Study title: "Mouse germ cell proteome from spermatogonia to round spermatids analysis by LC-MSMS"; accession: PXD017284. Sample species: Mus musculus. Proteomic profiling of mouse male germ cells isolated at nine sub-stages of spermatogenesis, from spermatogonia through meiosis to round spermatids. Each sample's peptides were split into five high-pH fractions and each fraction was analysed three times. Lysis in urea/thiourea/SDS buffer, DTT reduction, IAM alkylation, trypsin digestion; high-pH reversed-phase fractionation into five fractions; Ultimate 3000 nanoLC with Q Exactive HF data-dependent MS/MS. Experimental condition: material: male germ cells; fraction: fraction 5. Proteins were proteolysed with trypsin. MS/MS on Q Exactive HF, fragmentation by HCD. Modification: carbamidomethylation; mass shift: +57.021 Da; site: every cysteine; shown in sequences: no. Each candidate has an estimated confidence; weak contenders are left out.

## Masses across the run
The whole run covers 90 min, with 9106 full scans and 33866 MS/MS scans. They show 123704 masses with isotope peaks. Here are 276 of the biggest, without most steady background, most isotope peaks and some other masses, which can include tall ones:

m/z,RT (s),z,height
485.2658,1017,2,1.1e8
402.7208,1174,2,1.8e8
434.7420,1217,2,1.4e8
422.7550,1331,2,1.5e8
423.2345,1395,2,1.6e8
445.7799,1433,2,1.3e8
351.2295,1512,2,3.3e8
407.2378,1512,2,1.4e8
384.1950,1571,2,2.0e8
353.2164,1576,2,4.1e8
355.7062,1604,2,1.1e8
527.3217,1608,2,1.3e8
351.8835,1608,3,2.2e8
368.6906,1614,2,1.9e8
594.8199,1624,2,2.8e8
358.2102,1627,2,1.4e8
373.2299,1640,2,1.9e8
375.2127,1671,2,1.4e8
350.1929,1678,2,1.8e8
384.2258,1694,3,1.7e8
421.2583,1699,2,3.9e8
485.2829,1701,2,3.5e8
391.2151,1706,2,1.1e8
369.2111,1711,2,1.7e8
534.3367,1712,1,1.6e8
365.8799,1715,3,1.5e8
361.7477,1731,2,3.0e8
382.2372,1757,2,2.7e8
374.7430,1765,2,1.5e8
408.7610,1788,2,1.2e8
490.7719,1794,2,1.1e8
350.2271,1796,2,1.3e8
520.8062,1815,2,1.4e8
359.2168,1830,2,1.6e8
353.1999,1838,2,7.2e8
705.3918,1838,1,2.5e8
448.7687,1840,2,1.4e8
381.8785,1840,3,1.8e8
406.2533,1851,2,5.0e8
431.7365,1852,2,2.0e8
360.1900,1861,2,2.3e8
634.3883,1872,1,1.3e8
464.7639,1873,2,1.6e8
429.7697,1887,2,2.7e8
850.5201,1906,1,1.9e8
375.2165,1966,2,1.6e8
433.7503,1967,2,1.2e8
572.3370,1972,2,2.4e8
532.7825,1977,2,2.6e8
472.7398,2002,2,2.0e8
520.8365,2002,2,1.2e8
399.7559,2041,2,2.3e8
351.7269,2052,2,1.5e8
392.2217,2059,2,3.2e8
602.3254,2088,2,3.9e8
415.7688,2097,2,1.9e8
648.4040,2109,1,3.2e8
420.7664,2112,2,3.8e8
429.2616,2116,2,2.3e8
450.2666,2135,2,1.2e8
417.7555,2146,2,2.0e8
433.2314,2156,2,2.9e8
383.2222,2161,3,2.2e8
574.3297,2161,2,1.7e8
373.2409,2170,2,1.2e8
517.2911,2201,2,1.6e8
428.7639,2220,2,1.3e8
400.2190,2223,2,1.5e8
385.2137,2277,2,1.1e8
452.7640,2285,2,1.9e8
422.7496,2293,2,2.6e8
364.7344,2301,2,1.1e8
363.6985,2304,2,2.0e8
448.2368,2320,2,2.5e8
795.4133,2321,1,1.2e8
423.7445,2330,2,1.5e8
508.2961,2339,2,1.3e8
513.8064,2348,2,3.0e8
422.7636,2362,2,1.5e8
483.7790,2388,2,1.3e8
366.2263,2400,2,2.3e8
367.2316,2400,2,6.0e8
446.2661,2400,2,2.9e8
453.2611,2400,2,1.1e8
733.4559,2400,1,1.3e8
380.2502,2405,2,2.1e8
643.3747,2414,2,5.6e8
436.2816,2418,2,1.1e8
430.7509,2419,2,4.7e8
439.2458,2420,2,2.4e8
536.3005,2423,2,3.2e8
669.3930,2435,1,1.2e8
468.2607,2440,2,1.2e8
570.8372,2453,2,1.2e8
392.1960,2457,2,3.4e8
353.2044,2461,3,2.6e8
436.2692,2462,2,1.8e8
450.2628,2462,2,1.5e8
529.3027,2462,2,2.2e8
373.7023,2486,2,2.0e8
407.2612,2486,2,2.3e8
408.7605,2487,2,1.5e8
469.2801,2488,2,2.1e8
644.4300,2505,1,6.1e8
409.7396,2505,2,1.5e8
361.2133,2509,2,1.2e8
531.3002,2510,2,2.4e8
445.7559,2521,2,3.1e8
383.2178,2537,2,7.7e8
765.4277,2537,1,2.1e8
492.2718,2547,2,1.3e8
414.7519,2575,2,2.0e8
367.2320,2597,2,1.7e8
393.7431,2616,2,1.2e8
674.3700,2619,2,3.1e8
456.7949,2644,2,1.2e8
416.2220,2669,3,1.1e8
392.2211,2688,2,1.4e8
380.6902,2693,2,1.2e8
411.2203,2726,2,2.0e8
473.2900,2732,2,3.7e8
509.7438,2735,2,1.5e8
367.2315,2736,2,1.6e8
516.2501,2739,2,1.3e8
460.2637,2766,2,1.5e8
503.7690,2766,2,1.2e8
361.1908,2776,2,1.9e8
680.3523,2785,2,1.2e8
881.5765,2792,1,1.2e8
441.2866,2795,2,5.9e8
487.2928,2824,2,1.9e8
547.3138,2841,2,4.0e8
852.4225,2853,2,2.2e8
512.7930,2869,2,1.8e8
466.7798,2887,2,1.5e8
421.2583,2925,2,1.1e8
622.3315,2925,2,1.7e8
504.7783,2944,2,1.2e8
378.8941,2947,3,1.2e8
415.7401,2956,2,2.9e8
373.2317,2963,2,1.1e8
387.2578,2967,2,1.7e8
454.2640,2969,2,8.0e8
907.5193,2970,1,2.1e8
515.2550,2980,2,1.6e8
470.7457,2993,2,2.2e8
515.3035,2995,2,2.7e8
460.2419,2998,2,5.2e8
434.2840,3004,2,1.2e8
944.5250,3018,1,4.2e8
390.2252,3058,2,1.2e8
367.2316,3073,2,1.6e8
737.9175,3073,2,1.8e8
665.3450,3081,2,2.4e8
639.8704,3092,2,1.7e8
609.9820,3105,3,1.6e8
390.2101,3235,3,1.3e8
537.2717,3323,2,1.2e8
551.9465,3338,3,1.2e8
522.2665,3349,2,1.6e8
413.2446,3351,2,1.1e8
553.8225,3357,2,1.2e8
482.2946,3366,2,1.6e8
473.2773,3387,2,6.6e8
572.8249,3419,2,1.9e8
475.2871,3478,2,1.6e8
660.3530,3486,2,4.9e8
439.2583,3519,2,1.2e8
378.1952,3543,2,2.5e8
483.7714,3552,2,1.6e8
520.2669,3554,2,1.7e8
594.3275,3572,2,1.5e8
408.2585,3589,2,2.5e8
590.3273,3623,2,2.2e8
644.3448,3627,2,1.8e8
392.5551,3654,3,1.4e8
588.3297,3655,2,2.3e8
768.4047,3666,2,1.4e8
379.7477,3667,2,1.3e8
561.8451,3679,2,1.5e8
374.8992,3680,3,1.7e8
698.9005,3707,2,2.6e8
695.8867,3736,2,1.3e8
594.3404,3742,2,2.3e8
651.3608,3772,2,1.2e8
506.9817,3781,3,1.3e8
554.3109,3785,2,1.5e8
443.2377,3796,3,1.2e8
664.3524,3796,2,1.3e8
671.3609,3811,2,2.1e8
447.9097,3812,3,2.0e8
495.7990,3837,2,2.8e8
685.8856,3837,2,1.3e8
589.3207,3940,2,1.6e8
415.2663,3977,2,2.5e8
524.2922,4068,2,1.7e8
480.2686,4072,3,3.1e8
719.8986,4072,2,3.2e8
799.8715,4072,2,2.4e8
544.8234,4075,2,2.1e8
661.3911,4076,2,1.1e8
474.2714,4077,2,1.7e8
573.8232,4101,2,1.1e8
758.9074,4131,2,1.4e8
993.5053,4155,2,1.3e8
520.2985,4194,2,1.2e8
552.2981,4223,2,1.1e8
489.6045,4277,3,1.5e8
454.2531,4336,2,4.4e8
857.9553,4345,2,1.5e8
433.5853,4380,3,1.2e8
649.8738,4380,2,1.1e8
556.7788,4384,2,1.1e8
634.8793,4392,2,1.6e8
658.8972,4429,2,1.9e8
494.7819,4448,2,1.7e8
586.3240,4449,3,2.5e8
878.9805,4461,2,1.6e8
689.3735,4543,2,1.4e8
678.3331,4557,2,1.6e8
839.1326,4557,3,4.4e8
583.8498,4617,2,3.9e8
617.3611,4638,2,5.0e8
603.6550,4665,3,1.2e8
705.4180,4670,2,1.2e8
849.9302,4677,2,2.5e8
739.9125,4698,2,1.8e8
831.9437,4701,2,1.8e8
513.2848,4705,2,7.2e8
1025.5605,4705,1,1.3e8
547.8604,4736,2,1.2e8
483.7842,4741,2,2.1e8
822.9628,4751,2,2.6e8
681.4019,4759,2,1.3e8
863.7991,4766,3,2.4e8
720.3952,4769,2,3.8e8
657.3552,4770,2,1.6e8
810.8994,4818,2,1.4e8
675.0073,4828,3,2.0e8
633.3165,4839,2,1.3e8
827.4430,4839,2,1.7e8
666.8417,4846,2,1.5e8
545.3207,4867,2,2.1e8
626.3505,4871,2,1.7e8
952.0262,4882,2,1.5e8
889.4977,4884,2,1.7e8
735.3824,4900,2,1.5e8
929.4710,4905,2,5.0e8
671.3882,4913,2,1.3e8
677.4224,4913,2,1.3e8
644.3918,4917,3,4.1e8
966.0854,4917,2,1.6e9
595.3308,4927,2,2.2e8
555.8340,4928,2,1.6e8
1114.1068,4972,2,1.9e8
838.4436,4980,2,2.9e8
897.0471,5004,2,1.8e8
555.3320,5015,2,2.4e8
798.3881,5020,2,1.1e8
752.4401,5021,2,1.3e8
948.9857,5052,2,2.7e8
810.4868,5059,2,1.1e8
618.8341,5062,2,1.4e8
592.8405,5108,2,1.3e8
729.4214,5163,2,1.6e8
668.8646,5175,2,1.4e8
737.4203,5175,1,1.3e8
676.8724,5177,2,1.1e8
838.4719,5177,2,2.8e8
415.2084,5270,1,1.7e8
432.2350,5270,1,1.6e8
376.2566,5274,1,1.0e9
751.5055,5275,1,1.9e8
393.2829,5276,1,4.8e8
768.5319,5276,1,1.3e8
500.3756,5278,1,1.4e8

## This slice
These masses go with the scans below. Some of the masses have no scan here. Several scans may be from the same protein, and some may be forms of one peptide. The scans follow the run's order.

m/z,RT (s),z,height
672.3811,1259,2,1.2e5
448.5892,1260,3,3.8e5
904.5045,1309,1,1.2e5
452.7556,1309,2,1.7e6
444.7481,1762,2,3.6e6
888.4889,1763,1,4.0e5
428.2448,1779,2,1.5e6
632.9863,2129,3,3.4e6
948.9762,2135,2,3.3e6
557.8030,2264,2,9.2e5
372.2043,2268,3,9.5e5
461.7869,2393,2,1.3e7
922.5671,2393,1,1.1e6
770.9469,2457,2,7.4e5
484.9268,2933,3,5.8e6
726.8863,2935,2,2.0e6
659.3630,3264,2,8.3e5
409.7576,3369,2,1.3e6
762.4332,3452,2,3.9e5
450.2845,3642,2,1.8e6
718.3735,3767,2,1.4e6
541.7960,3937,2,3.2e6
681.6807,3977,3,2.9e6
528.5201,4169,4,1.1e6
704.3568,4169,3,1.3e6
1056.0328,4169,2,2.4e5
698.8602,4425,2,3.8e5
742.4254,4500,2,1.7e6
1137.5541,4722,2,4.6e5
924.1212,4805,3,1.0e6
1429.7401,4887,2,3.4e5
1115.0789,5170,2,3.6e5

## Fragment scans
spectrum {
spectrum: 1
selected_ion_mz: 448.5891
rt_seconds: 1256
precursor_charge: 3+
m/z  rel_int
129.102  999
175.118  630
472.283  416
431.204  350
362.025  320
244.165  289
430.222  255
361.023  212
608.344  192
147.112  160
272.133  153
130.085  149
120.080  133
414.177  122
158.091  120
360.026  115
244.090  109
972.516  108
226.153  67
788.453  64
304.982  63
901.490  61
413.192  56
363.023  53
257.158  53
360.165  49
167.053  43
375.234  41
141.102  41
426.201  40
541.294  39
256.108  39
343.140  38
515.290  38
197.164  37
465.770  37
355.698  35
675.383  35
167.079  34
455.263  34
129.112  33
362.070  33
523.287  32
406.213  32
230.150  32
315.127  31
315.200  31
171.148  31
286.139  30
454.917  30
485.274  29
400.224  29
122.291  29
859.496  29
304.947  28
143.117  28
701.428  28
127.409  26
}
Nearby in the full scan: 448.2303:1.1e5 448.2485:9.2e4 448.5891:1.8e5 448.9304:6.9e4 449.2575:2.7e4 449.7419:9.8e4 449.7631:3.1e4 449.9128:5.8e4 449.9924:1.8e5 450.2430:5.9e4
Assignment: KLGDAASTKPSIR
Match confidence: 0.99
Fragment annotation:
175.118 y1
472.283 y4
608.344 y12²⁺
158.091 y1-NH3
244.090 internal GDA
788.453 y7
375.234 y3
141.102 b3-H2O²⁺
465.770 y9²⁺
455.263 y4-NH3
129.112 imm R
523.287 y10²⁺
315.127 internal GDAA
286.139 internal LGD
485.274 b5
859.496 y8
701.428 y6

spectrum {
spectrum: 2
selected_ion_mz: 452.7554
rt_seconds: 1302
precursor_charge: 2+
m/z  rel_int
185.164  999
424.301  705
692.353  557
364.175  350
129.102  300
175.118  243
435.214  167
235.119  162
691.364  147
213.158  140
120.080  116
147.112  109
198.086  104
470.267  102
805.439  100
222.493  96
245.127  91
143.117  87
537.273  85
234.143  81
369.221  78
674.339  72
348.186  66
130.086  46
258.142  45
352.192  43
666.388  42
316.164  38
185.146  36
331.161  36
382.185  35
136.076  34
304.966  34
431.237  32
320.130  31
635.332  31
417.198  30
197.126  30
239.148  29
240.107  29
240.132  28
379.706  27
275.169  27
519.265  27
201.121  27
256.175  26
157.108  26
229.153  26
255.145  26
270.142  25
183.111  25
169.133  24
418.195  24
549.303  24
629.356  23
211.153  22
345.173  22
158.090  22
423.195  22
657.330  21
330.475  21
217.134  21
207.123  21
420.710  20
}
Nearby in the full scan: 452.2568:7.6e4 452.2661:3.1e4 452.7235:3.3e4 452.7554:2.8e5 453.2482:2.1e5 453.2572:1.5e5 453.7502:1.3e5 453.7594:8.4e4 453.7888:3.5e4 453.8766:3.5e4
Assignment: VIGSLSNSK
Match confidence: 0.99
Fragment annotation:
185.164 a2
692.353 y7
129.102 y1-H2O
435.214 y4
213.158 b2
147.112 y1
805.439 y8
234.143 y2
674.339 y7-H2O
348.186 y3
130.086 y1-NH3
258.142 internal IGS
331.161 y3-NH3
635.332 y6
240.132 internal IGS-H2O
418.195 y4-NH3
345.173 internal GSLS

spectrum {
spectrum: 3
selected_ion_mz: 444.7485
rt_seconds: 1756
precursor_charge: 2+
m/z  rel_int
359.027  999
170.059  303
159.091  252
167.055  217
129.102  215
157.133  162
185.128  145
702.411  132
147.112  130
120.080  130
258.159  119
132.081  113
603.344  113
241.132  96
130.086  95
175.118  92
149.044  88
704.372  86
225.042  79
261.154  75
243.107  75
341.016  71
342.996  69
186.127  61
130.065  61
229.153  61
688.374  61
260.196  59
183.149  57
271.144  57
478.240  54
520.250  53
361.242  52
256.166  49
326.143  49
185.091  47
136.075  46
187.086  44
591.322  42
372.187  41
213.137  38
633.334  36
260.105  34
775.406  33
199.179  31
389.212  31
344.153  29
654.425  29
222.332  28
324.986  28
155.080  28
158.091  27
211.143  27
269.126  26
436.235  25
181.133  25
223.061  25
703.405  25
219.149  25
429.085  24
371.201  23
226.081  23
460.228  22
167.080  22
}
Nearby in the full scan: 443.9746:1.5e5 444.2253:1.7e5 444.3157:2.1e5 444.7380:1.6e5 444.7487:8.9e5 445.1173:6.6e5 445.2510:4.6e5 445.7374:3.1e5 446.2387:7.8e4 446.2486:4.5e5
Assignment: LAALMQNK
Match confidence: 0.99
Fragment annotation:
129.102 y1-H2O
157.133 a2
185.128 b2
147.112 y1
130.086 y1-NH3
704.372 y6
261.154 y2
520.250 y4
256.166 b3
372.187 y3-NH3
633.334 y5
775.406 y7
389.212 y3
436.235 precursor-NH3²⁺
371.201 y3-H2O

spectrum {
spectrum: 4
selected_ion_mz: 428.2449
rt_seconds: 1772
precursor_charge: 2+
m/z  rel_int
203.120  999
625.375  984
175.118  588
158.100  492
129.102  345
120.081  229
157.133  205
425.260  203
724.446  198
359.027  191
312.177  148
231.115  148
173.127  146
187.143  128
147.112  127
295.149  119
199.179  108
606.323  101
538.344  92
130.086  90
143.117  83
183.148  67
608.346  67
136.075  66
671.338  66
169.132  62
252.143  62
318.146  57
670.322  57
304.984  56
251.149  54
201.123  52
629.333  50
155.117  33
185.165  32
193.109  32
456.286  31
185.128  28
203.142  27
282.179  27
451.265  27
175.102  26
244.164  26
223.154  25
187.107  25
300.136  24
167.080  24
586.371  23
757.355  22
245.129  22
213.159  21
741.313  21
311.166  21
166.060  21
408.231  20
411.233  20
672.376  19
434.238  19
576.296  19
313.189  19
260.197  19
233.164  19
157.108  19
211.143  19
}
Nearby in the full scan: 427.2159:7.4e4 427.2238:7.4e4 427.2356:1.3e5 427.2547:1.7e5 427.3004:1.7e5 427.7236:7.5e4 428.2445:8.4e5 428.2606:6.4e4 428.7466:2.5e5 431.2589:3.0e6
Assignment: MVSIIHR
Match confidence: 0.99
Fragment annotation:
203.120 a2
625.375 y5
175.118 y1
425.260 y3
724.446 y6
312.177 y2
231.115 b2
173.127 internal SI-CO
295.149 y2-NH3
538.344 y4
608.346 y5-NH3
318.146 b3
251.149 internal IH
201.123 internal SI
451.265 internal SIIH
223.154 internal IH-CO
187.107 internal VS
300.136 b3-H2O
408.231 y3-NH3
313.189 y5²⁺
157.108 y1-H2O

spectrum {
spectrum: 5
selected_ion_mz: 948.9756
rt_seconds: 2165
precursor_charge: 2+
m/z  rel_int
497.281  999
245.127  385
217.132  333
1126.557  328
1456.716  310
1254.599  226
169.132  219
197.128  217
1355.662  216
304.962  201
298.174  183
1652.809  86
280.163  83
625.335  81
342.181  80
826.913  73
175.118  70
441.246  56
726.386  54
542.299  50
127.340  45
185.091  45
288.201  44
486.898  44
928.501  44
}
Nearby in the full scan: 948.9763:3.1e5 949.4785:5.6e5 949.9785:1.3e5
Assignment: PFPVTTQGSQQTQPPQR
Match confidence: 0.99
Fragment annotation:
497.281 y4
245.127 b2
217.132 a2
1126.557 y10
1456.716 y13
1254.599 y11
169.132 internal PV-CO
197.128 internal PV
1355.662 y12
298.174 internal PVT
1652.809 y15
280.163 internal PVT-H2O
625.335 y5
342.181 b3
826.913 y15²⁺
175.118 y1
441.246 b4
726.386 y6
542.299 b5

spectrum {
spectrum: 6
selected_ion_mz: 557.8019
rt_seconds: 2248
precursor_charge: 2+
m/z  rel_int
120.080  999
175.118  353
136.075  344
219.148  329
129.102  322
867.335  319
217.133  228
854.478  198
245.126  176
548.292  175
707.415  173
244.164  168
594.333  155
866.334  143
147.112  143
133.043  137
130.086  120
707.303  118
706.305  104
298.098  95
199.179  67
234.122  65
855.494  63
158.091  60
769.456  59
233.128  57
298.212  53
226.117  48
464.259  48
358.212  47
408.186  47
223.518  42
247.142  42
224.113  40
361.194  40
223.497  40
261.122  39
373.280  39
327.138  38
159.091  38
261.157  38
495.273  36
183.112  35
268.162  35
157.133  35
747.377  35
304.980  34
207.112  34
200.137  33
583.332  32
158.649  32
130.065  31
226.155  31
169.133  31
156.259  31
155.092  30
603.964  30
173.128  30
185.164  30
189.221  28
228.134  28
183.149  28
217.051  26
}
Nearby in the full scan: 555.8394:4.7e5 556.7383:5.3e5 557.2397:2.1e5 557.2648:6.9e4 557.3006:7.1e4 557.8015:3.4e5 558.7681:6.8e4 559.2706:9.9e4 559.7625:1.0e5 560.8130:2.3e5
Assignment: YPFIVNHPK
Match confidence: 0.99
Fragment annotation:
120.080 imm F
136.075 imm Y
129.102 y1-H2O
854.478 y7
707.415 y6
244.164 y2
594.333 y5
147.112 y1
130.086 y1-NH3
233.128 a2
464.259 internal IVNH
358.212 internal PFI
408.186 b3
261.122 b2
226.155 y2-H2O

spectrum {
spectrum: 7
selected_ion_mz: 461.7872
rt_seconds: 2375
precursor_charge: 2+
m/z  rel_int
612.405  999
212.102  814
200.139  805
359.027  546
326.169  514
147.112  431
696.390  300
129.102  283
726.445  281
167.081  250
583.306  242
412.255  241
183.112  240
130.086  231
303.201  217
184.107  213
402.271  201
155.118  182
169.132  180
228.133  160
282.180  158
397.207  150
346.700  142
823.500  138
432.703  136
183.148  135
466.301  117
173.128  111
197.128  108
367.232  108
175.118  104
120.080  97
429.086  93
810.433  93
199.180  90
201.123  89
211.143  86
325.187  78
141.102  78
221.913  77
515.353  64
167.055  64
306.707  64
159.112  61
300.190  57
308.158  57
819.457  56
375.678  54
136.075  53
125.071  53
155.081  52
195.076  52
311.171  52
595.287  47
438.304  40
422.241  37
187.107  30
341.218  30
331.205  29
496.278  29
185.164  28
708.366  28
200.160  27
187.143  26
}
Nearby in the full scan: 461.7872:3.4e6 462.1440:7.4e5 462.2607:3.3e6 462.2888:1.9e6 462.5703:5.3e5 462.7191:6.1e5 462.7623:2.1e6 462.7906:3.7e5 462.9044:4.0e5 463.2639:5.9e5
Assignment: VPNPIVGVK
Match confidence: 0.99
Fragment annotation:
612.405 y6
147.112 y1
129.102 y1-H2O
726.445 y7
412.255 y8²⁺
130.086 y1-NH3
303.201 y3
402.271 y4
169.132 a2
823.500 y8
466.301 internal PIVGV
197.128 b2
367.232 internal PIVG
325.187 internal NPI
515.353 y5
306.707 y6²⁺
311.171 b3
422.241 internal PNPI

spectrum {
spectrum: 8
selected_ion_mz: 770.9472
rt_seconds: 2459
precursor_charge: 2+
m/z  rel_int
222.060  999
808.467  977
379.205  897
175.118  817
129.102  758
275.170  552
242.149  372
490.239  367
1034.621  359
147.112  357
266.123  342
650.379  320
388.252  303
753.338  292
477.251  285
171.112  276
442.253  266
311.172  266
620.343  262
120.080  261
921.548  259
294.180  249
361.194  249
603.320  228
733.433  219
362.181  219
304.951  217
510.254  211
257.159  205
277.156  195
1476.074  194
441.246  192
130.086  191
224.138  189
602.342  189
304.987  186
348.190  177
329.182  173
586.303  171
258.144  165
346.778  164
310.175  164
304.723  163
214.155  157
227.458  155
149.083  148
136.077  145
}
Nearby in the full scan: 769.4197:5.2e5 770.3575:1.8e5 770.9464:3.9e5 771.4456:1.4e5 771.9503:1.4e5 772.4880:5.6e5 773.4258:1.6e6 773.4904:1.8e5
Assignment: QLHQLLPSHVLQK
Match confidence: 0.99
Fragment annotation:
808.467 y7
379.205 b3
129.102 y1-H2O
275.170 y2
242.149 b2
490.239 b4-NH3
1034.621 y9
147.112 y1
266.123 internal HQ
650.379 y11²⁺
388.252 y3
620.343 b5
921.548 y8
361.194 b3-H2O
603.320 b5-NH3
733.433 b6
362.181 b3-NH3
257.159 y2-H2O
130.086 y1-NH3
224.138 b2-H2O
602.342 b5-H2O
258.144 y2-NH3
214.155 a2

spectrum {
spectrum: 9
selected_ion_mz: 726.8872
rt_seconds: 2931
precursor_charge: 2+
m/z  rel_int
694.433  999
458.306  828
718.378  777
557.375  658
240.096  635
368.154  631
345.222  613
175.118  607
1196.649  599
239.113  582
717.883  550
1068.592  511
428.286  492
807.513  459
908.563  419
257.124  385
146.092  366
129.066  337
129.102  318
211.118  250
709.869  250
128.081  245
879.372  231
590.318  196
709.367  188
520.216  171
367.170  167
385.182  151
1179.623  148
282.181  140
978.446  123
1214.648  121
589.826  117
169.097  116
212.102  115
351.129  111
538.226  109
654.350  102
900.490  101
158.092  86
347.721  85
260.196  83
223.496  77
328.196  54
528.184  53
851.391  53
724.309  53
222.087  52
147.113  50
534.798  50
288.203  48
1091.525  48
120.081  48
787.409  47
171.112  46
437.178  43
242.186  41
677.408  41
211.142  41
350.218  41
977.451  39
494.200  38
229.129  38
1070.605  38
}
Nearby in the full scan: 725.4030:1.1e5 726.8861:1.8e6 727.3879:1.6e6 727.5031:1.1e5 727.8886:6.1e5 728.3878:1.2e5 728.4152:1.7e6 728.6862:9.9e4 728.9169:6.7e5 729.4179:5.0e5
Assignment: QQQCTLHVLGLR
Match confidence: 0.99
Fragment annotation:
694.433 y6
458.306 y4
718.378 precursor-NH3²⁺
557.375 y5
240.096 b2-NH3
368.154 b3-NH3
345.222 y3
175.118 y1
1196.649 y10
239.113 b2-H2O
717.883 precursor-H2O²⁺
1068.592 y9
807.513 y7
908.563 y8
257.124 b2
879.372 b7-NH3
590.318 y10-NH3²⁺
367.170 b3-H2O
385.182 b3
1179.623 y10-NH3
978.446 b8-NH3
589.826 y10-H2O²⁺
654.350 y11-NH3²⁺
158.092 y1-NH3
347.721 y6²⁺
328.196 y3-NH3
528.184 b4-NH3
534.798 y9²⁺
288.203 y2
1091.525 b9-NH3
171.112 internal LG
677.408 y6-NH3
350.218 internal LHV
977.451 b8-H2O
229.129 a2

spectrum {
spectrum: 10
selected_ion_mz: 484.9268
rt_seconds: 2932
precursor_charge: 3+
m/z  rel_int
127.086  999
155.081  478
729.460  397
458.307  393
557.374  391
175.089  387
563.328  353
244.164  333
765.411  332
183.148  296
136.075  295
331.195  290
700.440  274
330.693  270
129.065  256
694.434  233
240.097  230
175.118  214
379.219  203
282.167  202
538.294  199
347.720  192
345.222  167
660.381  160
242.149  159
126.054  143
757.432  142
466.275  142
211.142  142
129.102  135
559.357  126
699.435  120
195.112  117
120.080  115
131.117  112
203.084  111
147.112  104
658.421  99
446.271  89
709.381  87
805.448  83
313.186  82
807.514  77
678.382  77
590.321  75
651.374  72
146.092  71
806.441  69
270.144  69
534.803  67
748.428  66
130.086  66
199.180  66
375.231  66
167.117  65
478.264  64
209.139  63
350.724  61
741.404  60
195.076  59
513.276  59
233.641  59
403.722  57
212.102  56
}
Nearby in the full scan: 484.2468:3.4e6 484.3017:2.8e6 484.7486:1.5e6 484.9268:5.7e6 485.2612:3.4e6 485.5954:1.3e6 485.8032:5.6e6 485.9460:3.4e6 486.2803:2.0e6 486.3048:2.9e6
Same neutral mass as scan 9, at another charge and at about the same time. Shared peaks include scan 9's y1, y3, y4, y5, y6, y6²⁺, y7 and y9²⁺.
Assignment: QQQCTLHVLGLR
Match confidence: 0.99
Fragment annotation:
458.307 y4
557.374 y5
694.434 y6
240.097 b2-NH3
175.118 y1
347.720 y6²⁺
345.222 y3
446.271 y8-NH3²⁺
807.514 y7
590.321 y10-NH3²⁺
534.803 y9²⁺
Probably mixed in: IQAVLALSR, charge 2, m/z 485.80; its peaks: b2 242.149, b3 313.186, y3 375.231, y5 559.357, y6 658.421, y7 729.460

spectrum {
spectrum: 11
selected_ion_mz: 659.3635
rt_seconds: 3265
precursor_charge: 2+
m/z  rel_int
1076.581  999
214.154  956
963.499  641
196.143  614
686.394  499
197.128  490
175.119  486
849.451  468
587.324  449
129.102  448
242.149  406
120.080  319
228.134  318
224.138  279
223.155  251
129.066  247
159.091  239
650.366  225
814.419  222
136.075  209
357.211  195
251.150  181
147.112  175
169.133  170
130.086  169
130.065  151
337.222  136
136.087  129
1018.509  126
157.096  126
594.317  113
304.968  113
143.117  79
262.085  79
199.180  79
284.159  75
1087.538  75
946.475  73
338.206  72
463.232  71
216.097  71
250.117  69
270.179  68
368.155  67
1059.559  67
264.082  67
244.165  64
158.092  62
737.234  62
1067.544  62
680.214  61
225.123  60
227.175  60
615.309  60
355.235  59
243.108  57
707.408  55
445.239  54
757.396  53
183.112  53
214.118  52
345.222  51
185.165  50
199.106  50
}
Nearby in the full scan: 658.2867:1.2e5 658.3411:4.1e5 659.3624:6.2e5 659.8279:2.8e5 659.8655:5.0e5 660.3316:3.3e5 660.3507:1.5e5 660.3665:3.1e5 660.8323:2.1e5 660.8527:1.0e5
Assignment: QILNYVNQAVR
Match confidence: 0.99
Fragment annotation:
1076.581 y9
214.154 a2
963.499 y8
686.394 y6
175.119 y1
849.451 y7
587.324 y5
242.149 b2
228.134 internal LN
224.138 b2-H2O
650.366 precursor-H2O²⁺
136.075 imm Y
337.222 b3-H2O
199.180 internal IL-CO
946.475 y8-NH3
338.206 b3-NH3
1059.559 y9-NH3
158.092 y1-NH3
225.123 b2-NH3
227.175 internal IL
615.309 b5-NH3
355.235 b3
243.108 internal NQ
214.118 internal VN
345.222 y3

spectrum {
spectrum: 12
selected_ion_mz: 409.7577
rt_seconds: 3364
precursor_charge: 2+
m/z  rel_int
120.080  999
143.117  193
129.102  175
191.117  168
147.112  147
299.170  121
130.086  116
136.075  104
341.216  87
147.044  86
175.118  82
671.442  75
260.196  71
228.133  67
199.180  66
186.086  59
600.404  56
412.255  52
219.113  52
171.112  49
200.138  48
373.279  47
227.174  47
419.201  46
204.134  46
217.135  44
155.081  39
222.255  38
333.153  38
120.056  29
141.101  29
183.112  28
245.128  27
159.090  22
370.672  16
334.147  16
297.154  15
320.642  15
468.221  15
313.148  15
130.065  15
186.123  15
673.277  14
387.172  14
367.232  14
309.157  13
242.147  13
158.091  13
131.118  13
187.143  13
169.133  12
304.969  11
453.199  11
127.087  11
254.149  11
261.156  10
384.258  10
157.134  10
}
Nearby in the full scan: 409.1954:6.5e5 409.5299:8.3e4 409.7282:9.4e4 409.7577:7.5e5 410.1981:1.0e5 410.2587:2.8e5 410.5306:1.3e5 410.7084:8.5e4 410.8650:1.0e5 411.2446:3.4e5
Assignment: FANLLIK
Match confidence: 0.99
Fragment annotation:
120.080 imm F
129.102 y1-H2O
191.117 a2
147.112 y1
299.170 internal ANL
130.086 y1-NH3
341.216 internal NLL
671.442 y6
260.196 y2
228.133 internal NL
199.180 internal LL-CO
186.086 internal AN
600.404 y5
412.255 internal ANLL
219.113 b2
200.138 internal NL-CO
373.279 y3
227.174 internal LL
333.153 b3
158.091 internal AN-CO

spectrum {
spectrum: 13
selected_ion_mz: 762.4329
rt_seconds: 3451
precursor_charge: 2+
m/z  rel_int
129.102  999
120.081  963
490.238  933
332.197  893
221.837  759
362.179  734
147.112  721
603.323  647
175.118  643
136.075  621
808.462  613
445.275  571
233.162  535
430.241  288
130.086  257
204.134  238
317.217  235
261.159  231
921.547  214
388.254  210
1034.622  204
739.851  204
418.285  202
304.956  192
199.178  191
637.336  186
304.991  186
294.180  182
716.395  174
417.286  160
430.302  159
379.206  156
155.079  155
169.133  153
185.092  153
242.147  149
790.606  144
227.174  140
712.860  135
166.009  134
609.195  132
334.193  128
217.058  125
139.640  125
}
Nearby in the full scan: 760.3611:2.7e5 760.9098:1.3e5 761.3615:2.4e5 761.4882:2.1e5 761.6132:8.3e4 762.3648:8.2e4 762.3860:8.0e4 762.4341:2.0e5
Compared with scan 8, the neutral mass is about 17.03 Da lighter. Shared peaks include that scan's y1, y3, y7, y8 and y9. Moved by the same mass: that scan's b3 to 362.179, b5 to 603.323, b6 to 716.395.
Assignment: (-17.03)-QLHQLLPSHVLQK
Match confidence: 0.99
Fragment annotation:
129.102 y1-H2O
490.238 b4
362.179 b3
147.112 y1
603.323 b5
808.462 y7
130.086 y1-NH3
921.547 y8
388.254 y3
1034.622 y9
716.395 b6
379.206 internal LHQ

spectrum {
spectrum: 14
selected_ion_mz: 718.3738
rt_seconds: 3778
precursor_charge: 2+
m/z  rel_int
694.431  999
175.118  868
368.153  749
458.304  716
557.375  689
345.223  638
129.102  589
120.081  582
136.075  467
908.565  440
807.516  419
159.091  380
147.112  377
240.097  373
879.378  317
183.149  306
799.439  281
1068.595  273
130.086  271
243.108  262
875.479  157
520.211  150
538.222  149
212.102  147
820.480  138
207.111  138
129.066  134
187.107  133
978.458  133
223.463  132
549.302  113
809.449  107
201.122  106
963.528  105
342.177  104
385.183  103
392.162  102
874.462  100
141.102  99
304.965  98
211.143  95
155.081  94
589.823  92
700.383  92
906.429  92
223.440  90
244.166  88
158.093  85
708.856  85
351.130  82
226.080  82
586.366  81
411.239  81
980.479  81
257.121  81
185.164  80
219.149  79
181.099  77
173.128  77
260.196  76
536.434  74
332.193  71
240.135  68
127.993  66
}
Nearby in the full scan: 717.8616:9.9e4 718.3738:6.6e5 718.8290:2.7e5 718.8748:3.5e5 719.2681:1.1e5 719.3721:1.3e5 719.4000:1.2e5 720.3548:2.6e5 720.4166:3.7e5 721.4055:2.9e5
Relative to scan 10, the neutral mass is about 17.03 Da lighter. Shared peaks include scan 10's y1, y3, y4, y5, y6 and y7.
Assignment: (-17.03)-QQQCTLHVLGLR
Match confidence: 0.99
Fragment annotation:
694.431 y6
175.118 y1
368.153 b3
458.304 y4
557.375 y5
345.223 y3
908.565 y8
807.516 y7
240.097 b2
879.378 b7
1068.595 y9
212.102 a2
589.823 y10-H2O²⁺
158.093 y1-NH3
351.130 b3-NH3

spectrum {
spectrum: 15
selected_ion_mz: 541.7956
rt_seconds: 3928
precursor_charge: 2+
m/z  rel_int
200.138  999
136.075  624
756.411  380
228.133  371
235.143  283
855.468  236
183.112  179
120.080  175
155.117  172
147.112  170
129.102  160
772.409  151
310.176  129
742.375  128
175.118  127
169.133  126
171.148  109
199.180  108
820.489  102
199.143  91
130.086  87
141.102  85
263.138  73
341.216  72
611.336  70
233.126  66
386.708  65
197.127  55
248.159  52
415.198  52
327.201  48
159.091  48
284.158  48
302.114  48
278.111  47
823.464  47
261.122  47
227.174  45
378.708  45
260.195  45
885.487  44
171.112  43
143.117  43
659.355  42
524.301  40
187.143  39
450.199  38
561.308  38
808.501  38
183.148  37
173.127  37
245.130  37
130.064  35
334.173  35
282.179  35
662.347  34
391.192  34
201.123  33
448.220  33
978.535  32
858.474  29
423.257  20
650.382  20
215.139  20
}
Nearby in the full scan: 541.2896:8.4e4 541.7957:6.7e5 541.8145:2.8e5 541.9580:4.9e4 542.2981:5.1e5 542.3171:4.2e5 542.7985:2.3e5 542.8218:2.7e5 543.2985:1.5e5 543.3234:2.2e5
Assignment: NLLMSTLYK
Match confidence: 0.99
Fragment annotation:
200.138 a2
136.075 imm Y
228.133 b2
147.112 y1
129.102 y1-H2O
310.176 y2
742.375 y6
199.180 internal LL-CO
130.086 y1-NH3
341.216 b3
611.336 y5
197.127 internal TL-H2O
227.174 internal LL
524.301 y4
187.143 internal TL-CO
245.130 internal LM
423.257 y3
215.139 internal TL

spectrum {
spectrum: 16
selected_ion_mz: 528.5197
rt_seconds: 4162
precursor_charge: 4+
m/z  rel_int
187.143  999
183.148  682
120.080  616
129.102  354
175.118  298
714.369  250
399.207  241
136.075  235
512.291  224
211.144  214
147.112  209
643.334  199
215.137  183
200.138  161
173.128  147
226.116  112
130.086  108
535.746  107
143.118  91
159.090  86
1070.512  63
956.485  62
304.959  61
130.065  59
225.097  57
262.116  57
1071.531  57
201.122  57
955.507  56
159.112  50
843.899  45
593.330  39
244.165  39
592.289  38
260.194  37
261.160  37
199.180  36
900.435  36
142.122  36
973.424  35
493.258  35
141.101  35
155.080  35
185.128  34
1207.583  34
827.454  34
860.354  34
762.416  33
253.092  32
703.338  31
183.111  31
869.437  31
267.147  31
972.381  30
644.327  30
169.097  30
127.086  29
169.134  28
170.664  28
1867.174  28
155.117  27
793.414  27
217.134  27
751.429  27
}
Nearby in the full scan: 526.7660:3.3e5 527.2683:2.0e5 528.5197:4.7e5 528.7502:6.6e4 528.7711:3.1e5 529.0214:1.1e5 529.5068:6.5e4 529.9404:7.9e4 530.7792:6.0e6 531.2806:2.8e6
Assignment: TLPLSGSTFHDQIAMLSHR
Match confidence: 0.99
Fragment annotation:
187.143 a2
183.148 internal LP-CO
120.080 imm F
175.118 y1
714.369 y6
399.207 y3
512.291 y4
211.144 internal LP
643.334 y5
215.137 b2
173.128 internal LS-CO
225.097 internal SH
201.122 internal LS
955.507 y8
843.899 y15²⁺
900.435 y16²⁺
185.128 internal IA
1207.583 y10
827.454 y7
253.092 internal HD
183.111 internal LS-H2O

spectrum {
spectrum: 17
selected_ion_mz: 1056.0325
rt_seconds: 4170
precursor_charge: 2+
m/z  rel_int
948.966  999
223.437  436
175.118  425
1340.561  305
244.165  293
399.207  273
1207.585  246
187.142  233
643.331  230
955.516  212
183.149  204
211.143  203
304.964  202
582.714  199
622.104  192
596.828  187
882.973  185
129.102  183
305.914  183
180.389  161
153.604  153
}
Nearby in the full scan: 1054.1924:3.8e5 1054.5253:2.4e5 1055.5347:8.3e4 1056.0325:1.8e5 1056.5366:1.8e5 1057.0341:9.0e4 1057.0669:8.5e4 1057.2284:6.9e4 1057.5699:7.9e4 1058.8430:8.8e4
Same neutral mass as scan 16, in a different charge state and at about the same time. The peaks in common include scan 16's y1, y3, y5, y8 and y10.
Assignment: TLPLSGSTFHDQIAMLSHR
Match confidence: 0.90
Fragment annotation:
948.966 y17²⁺
175.118 y1
399.207 y3
1207.585 y10
187.142 a2
643.331 y5
955.516 y8
183.149 internal LP-CO
211.143 internal LP

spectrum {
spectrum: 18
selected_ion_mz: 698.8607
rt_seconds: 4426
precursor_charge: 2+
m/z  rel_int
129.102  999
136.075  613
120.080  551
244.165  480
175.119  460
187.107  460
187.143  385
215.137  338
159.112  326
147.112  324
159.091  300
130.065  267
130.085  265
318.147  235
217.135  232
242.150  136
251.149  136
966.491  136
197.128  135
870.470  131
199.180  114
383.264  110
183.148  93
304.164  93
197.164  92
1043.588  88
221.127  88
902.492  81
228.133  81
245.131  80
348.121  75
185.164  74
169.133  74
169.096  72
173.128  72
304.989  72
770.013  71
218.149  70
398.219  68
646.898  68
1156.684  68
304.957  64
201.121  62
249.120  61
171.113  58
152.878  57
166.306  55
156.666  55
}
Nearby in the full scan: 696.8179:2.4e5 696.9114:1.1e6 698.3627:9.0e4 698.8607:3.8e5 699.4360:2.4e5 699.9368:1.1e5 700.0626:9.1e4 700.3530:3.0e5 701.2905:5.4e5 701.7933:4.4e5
Assignment: SVMLYVAEM(+15.99)IPK
Match confidence: 0.90
Fragment annotation:
129.102 y1-H2O
136.075 imm Y
244.165 y2
187.107 b2
159.112 a2
147.112 y1
130.085 y1-NH3
318.147 b3
966.491 y8
902.492 y8-CH4SO
348.121 internal AEM(+15.99)
169.096 b2-H2O

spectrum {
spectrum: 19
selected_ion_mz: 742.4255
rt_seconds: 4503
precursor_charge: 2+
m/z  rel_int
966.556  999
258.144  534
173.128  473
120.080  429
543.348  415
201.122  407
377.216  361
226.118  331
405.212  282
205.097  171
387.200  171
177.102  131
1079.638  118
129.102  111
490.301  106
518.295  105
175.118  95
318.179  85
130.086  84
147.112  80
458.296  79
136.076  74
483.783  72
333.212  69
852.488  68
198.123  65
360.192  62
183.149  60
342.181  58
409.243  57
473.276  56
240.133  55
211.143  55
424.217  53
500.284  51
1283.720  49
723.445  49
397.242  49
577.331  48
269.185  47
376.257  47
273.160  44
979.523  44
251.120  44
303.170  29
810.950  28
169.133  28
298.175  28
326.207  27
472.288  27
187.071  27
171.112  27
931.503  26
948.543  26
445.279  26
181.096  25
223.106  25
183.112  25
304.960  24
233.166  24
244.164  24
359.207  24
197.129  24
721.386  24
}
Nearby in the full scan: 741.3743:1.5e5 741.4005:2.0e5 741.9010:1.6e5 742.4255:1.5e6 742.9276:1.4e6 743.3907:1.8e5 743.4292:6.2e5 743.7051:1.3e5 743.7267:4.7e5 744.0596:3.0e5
Assignment: SLGFLPQPTPLSVK
Match confidence: 0.99
Fragment annotation:
966.556 y9
258.144 b3
173.128 a2
120.080 imm F
543.348 y5
201.122 b2
377.216 a4
226.118 internal PQ
405.212 b4
205.097 internal GF
387.200 b4-H2O
177.102 internal GF-CO
1079.638 y10
129.102 y1-H2O
490.301 a5
518.295 b5
318.179 internal LGF
130.086 y1-NH3
147.112 y1
483.783 y9²⁺
333.212 y3
198.123 internal PQ-CO
183.149 internal LP-CO
409.243 internal PTPL
240.133 b3-H2O
211.143 internal LP
424.217 internal PQPT
500.284 b5-H2O
1283.720 y12
397.242 internal PLSV
298.175 internal PLS
171.112 internal LG
948.543 y9-H2O
183.112 b2-H2O

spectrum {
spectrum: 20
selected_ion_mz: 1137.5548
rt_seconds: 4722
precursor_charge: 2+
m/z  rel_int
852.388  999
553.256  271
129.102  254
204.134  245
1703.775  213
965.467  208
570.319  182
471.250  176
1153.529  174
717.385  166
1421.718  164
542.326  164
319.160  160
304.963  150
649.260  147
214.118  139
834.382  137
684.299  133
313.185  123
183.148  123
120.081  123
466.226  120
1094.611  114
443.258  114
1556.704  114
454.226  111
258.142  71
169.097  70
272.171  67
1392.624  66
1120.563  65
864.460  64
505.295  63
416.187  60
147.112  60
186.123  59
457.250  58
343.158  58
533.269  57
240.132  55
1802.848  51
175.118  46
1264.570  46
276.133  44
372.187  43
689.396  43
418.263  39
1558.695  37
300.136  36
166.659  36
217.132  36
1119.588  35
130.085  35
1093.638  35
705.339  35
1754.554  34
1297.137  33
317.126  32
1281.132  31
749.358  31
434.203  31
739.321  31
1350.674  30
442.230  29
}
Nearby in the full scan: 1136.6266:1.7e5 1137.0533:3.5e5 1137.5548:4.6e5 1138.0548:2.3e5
Assignment: KENVVFFQQGMLPAMSFDGK at M+1
Match confidence: 0.99
Fragment annotation:
852.388 y8
553.256 y5
129.102 y1-H2O
204.134 y2
1703.775 y15
965.467 y9
570.319 b5
471.250 b4
1153.529 y11
717.385 b6
1421.718 b12
542.326 a5
319.160 y3
649.260 internal PAMSFD
214.118 internal NV
834.382 y8-H2O
684.299 y6
313.185 internal NVV
120.081 imm F
466.226 y4
443.258 a4
1556.704 y14
454.226 b4-NH3
258.142 b2
169.097 internal PA
1392.624 y13-NH3
1120.563 b9
864.460 b7
147.112 y1
186.123 y2-H2O
343.158 internal ENV
240.132 b2-H2O
1802.848 y16
1264.570 y12-NH3
276.133 internal FQ
372.187 b3
689.396 a6
300.136 internal PAM
130.085 y1-NH3
705.339 y13²⁺
317.126 internal QGM
442.230 internal ENVV

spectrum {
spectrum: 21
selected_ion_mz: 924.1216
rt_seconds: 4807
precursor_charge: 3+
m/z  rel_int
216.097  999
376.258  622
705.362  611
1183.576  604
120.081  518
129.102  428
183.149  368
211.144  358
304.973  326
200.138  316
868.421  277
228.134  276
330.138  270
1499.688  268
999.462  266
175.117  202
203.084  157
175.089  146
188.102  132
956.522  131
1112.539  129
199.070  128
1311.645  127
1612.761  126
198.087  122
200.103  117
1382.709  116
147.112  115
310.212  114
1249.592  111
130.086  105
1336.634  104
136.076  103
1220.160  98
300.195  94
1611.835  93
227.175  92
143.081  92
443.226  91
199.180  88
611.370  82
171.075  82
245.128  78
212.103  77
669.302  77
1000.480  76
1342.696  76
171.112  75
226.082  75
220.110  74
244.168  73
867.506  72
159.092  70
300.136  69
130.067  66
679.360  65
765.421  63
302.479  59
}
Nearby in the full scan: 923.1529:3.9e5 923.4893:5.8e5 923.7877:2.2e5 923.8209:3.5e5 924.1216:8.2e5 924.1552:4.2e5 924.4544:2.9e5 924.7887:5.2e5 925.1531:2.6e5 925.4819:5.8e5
Assignment: NTNLNETASLVLYSHLMYPSCTLK at M+1
Match confidence: 0.99
Fragment annotation:
216.097 b2
705.362 y6
129.102 y1-H2O
868.421 y7
330.138 b3
1499.688 y12
999.462 y8
188.102 a2
1112.539 y9
199.070 b2-NH3
1612.761 y13
198.087 b2-H2O
147.112 y1
1249.592 y10
130.086 y1-NH3
1336.634 y11
136.076 imm Y
443.226 b4

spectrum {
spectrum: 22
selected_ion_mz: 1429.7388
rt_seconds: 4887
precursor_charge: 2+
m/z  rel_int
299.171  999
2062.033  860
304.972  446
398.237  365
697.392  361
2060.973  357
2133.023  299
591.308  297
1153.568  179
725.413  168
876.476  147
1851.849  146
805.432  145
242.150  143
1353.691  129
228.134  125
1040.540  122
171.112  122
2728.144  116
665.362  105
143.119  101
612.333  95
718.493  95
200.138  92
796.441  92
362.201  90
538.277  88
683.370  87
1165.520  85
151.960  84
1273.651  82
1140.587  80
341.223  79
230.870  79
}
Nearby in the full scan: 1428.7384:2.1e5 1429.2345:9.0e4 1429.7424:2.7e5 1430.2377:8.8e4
Assignment: GIQVVDLAPLGYNYTVNYATLTQTNK at M+2
Match confidence: 0.70
Next best: GIQVVDLAPLGYN(+0.98)YTVNYATLTQTNK at M+1 (0.20)
The 1 Da shift has two readings: isotope or deamidation.
Fragment annotation (best match):
299.171 b3
398.237 b4
2060.973 y18
591.308 y5
1153.568 y10
725.413 b7
876.476 y8
805.432 y7
242.150 internal IQ
1353.691 y12
228.134 internal QV
171.112 b2
143.119 a2
612.333 b6
200.138 internal QV-CO
796.441 b8
362.201 y3

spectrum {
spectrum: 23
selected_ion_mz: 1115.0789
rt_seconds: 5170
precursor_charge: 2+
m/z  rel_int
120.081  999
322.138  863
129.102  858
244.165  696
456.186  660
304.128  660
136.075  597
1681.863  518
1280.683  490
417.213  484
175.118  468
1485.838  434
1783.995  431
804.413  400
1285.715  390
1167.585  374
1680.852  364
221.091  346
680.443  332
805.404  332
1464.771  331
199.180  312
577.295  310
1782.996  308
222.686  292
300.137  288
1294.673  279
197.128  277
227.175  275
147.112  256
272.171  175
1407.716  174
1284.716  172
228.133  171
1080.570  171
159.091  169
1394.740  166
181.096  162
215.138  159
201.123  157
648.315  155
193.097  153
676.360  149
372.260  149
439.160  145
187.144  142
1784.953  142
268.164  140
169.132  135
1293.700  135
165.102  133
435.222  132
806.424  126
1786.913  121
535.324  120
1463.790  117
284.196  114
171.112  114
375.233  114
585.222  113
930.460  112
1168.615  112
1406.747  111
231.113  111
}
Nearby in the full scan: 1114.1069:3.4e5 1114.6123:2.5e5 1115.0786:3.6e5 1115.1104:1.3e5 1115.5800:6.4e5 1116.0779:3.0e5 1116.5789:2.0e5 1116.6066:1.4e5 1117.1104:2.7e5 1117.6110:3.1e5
Assignment: LLMSGGGGYLLSGFTVVSDSLR
Match confidence: 0.90
Fragment annotation:
120.081 imm F
136.075 imm Y
1280.683 y12
175.118 y1
1167.585 y11
199.180 a2
577.295 y5
227.175 b2
1080.570 y10
676.360 y6
375.233 y3

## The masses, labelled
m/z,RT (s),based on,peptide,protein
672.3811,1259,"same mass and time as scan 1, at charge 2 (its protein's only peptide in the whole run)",KLGDAASTKPSIR,Ccdc85c (rests on one peptide)
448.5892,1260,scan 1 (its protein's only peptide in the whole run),KLGDAASTKPSIR,Ccdc85c (rests on one peptide)
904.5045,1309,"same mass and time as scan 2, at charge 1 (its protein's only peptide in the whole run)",VIGSLSNSK,Ece1 (rests on one peptide)
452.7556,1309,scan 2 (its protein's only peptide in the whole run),VIGSLSNSK,Ece1 (rests on one peptide)
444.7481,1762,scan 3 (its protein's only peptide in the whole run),LAALMQNK,Ovol2 (rests on one peptide)
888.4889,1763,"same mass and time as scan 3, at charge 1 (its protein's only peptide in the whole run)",LAALMQNK,Ovol2 (rests on one peptide)
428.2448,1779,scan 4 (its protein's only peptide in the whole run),MVSIIHR,Pbx2 (or a close relative) (rests on one peptide)
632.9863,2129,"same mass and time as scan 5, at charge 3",PFPVTTQGSQQTQPPQR,Papola
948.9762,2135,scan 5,PFPVTTQGSQQTQPPQR,Papola
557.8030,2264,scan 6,YPFIVNHPK,Adar
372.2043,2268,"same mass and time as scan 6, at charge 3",YPFIVNHPK,Adar
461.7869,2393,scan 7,VPNPIVGVK,Papola
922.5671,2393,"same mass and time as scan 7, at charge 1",VPNPIVGVK,Papola
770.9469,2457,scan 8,QLHQLLPSHVLQK,Papola
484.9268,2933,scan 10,QQQCTLHVLGLR,Nlrp4c
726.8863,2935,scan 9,QQQCTLHVLGLR,Nlrp4c
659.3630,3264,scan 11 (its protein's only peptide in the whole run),QILNYVNQAVR,Arhgef12 (rests on one peptide)
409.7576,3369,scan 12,FANLLIK,Usp37
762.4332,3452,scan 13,(-17.03)-QLHQLLPSHVLQK,Papola
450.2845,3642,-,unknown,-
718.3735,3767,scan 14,(-17.03)-QQQCTLHVLGLR,Nlrp4c
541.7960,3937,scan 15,NLLMSTLYK,Lemd3
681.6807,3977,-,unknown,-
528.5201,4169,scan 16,TLPLSGSTFHDQIAMLSHR,Adar
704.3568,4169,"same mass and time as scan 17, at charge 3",TLPLSGSTFHDQIAMLSHR,Adar
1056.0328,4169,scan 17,TLPLSGSTFHDQIAMLSHR,Adar
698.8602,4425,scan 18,SVMLYVAEM(+15.99)IPK,Srp19
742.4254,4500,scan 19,SLGFLPQPTPLSVK,Usp37
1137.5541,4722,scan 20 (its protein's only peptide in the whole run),KENVVFFQQGMLPAMSFDGK at M+1,Uap1 (rests on one peptide)
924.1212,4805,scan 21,NTNLNETASLVLYSHLMYPSCTLK at M+1,Nlrp4c
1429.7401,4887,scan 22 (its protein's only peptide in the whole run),GIQVVDLAPLGYNYTVNYATLTQTNK at M+2 (uncertain),Dtx2 (or a close relative) (rests on one peptide)
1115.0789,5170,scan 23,LLMSGGGGYLLSGFTVVSDSLR,Trmt6

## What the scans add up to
- Scans 5, 7, 8 and 13: 3 peptides of Poly(A) polymerase alpha (Papola, Q61183). These scans cover residues 2-18, 492-504 and 636-644 of its 739 residues.
- Scans 6, 16 and 17: 2 peptides of Double-stranded RNA-specific adenosine deaminase (Adar, Q99MU3). These scans cover residues 781-799 and 1046-1054 of its 1178 residues.
- Scans 9, 10, 14 and 21: 2 peptides of NACHT, LRR and PYD domains-containing protein 4C (Nlrp4c, Q3TKR3). These scans cover residues 644-667 and 943-954 of its 982 residues.
- Scans 12 and 19: 2 peptides of Ubiquitin carboxyl-terminal hydrolase 37 (Usp37, Q8C0R0). These scans cover residues 302-315 and 388-394 of its 979 residues.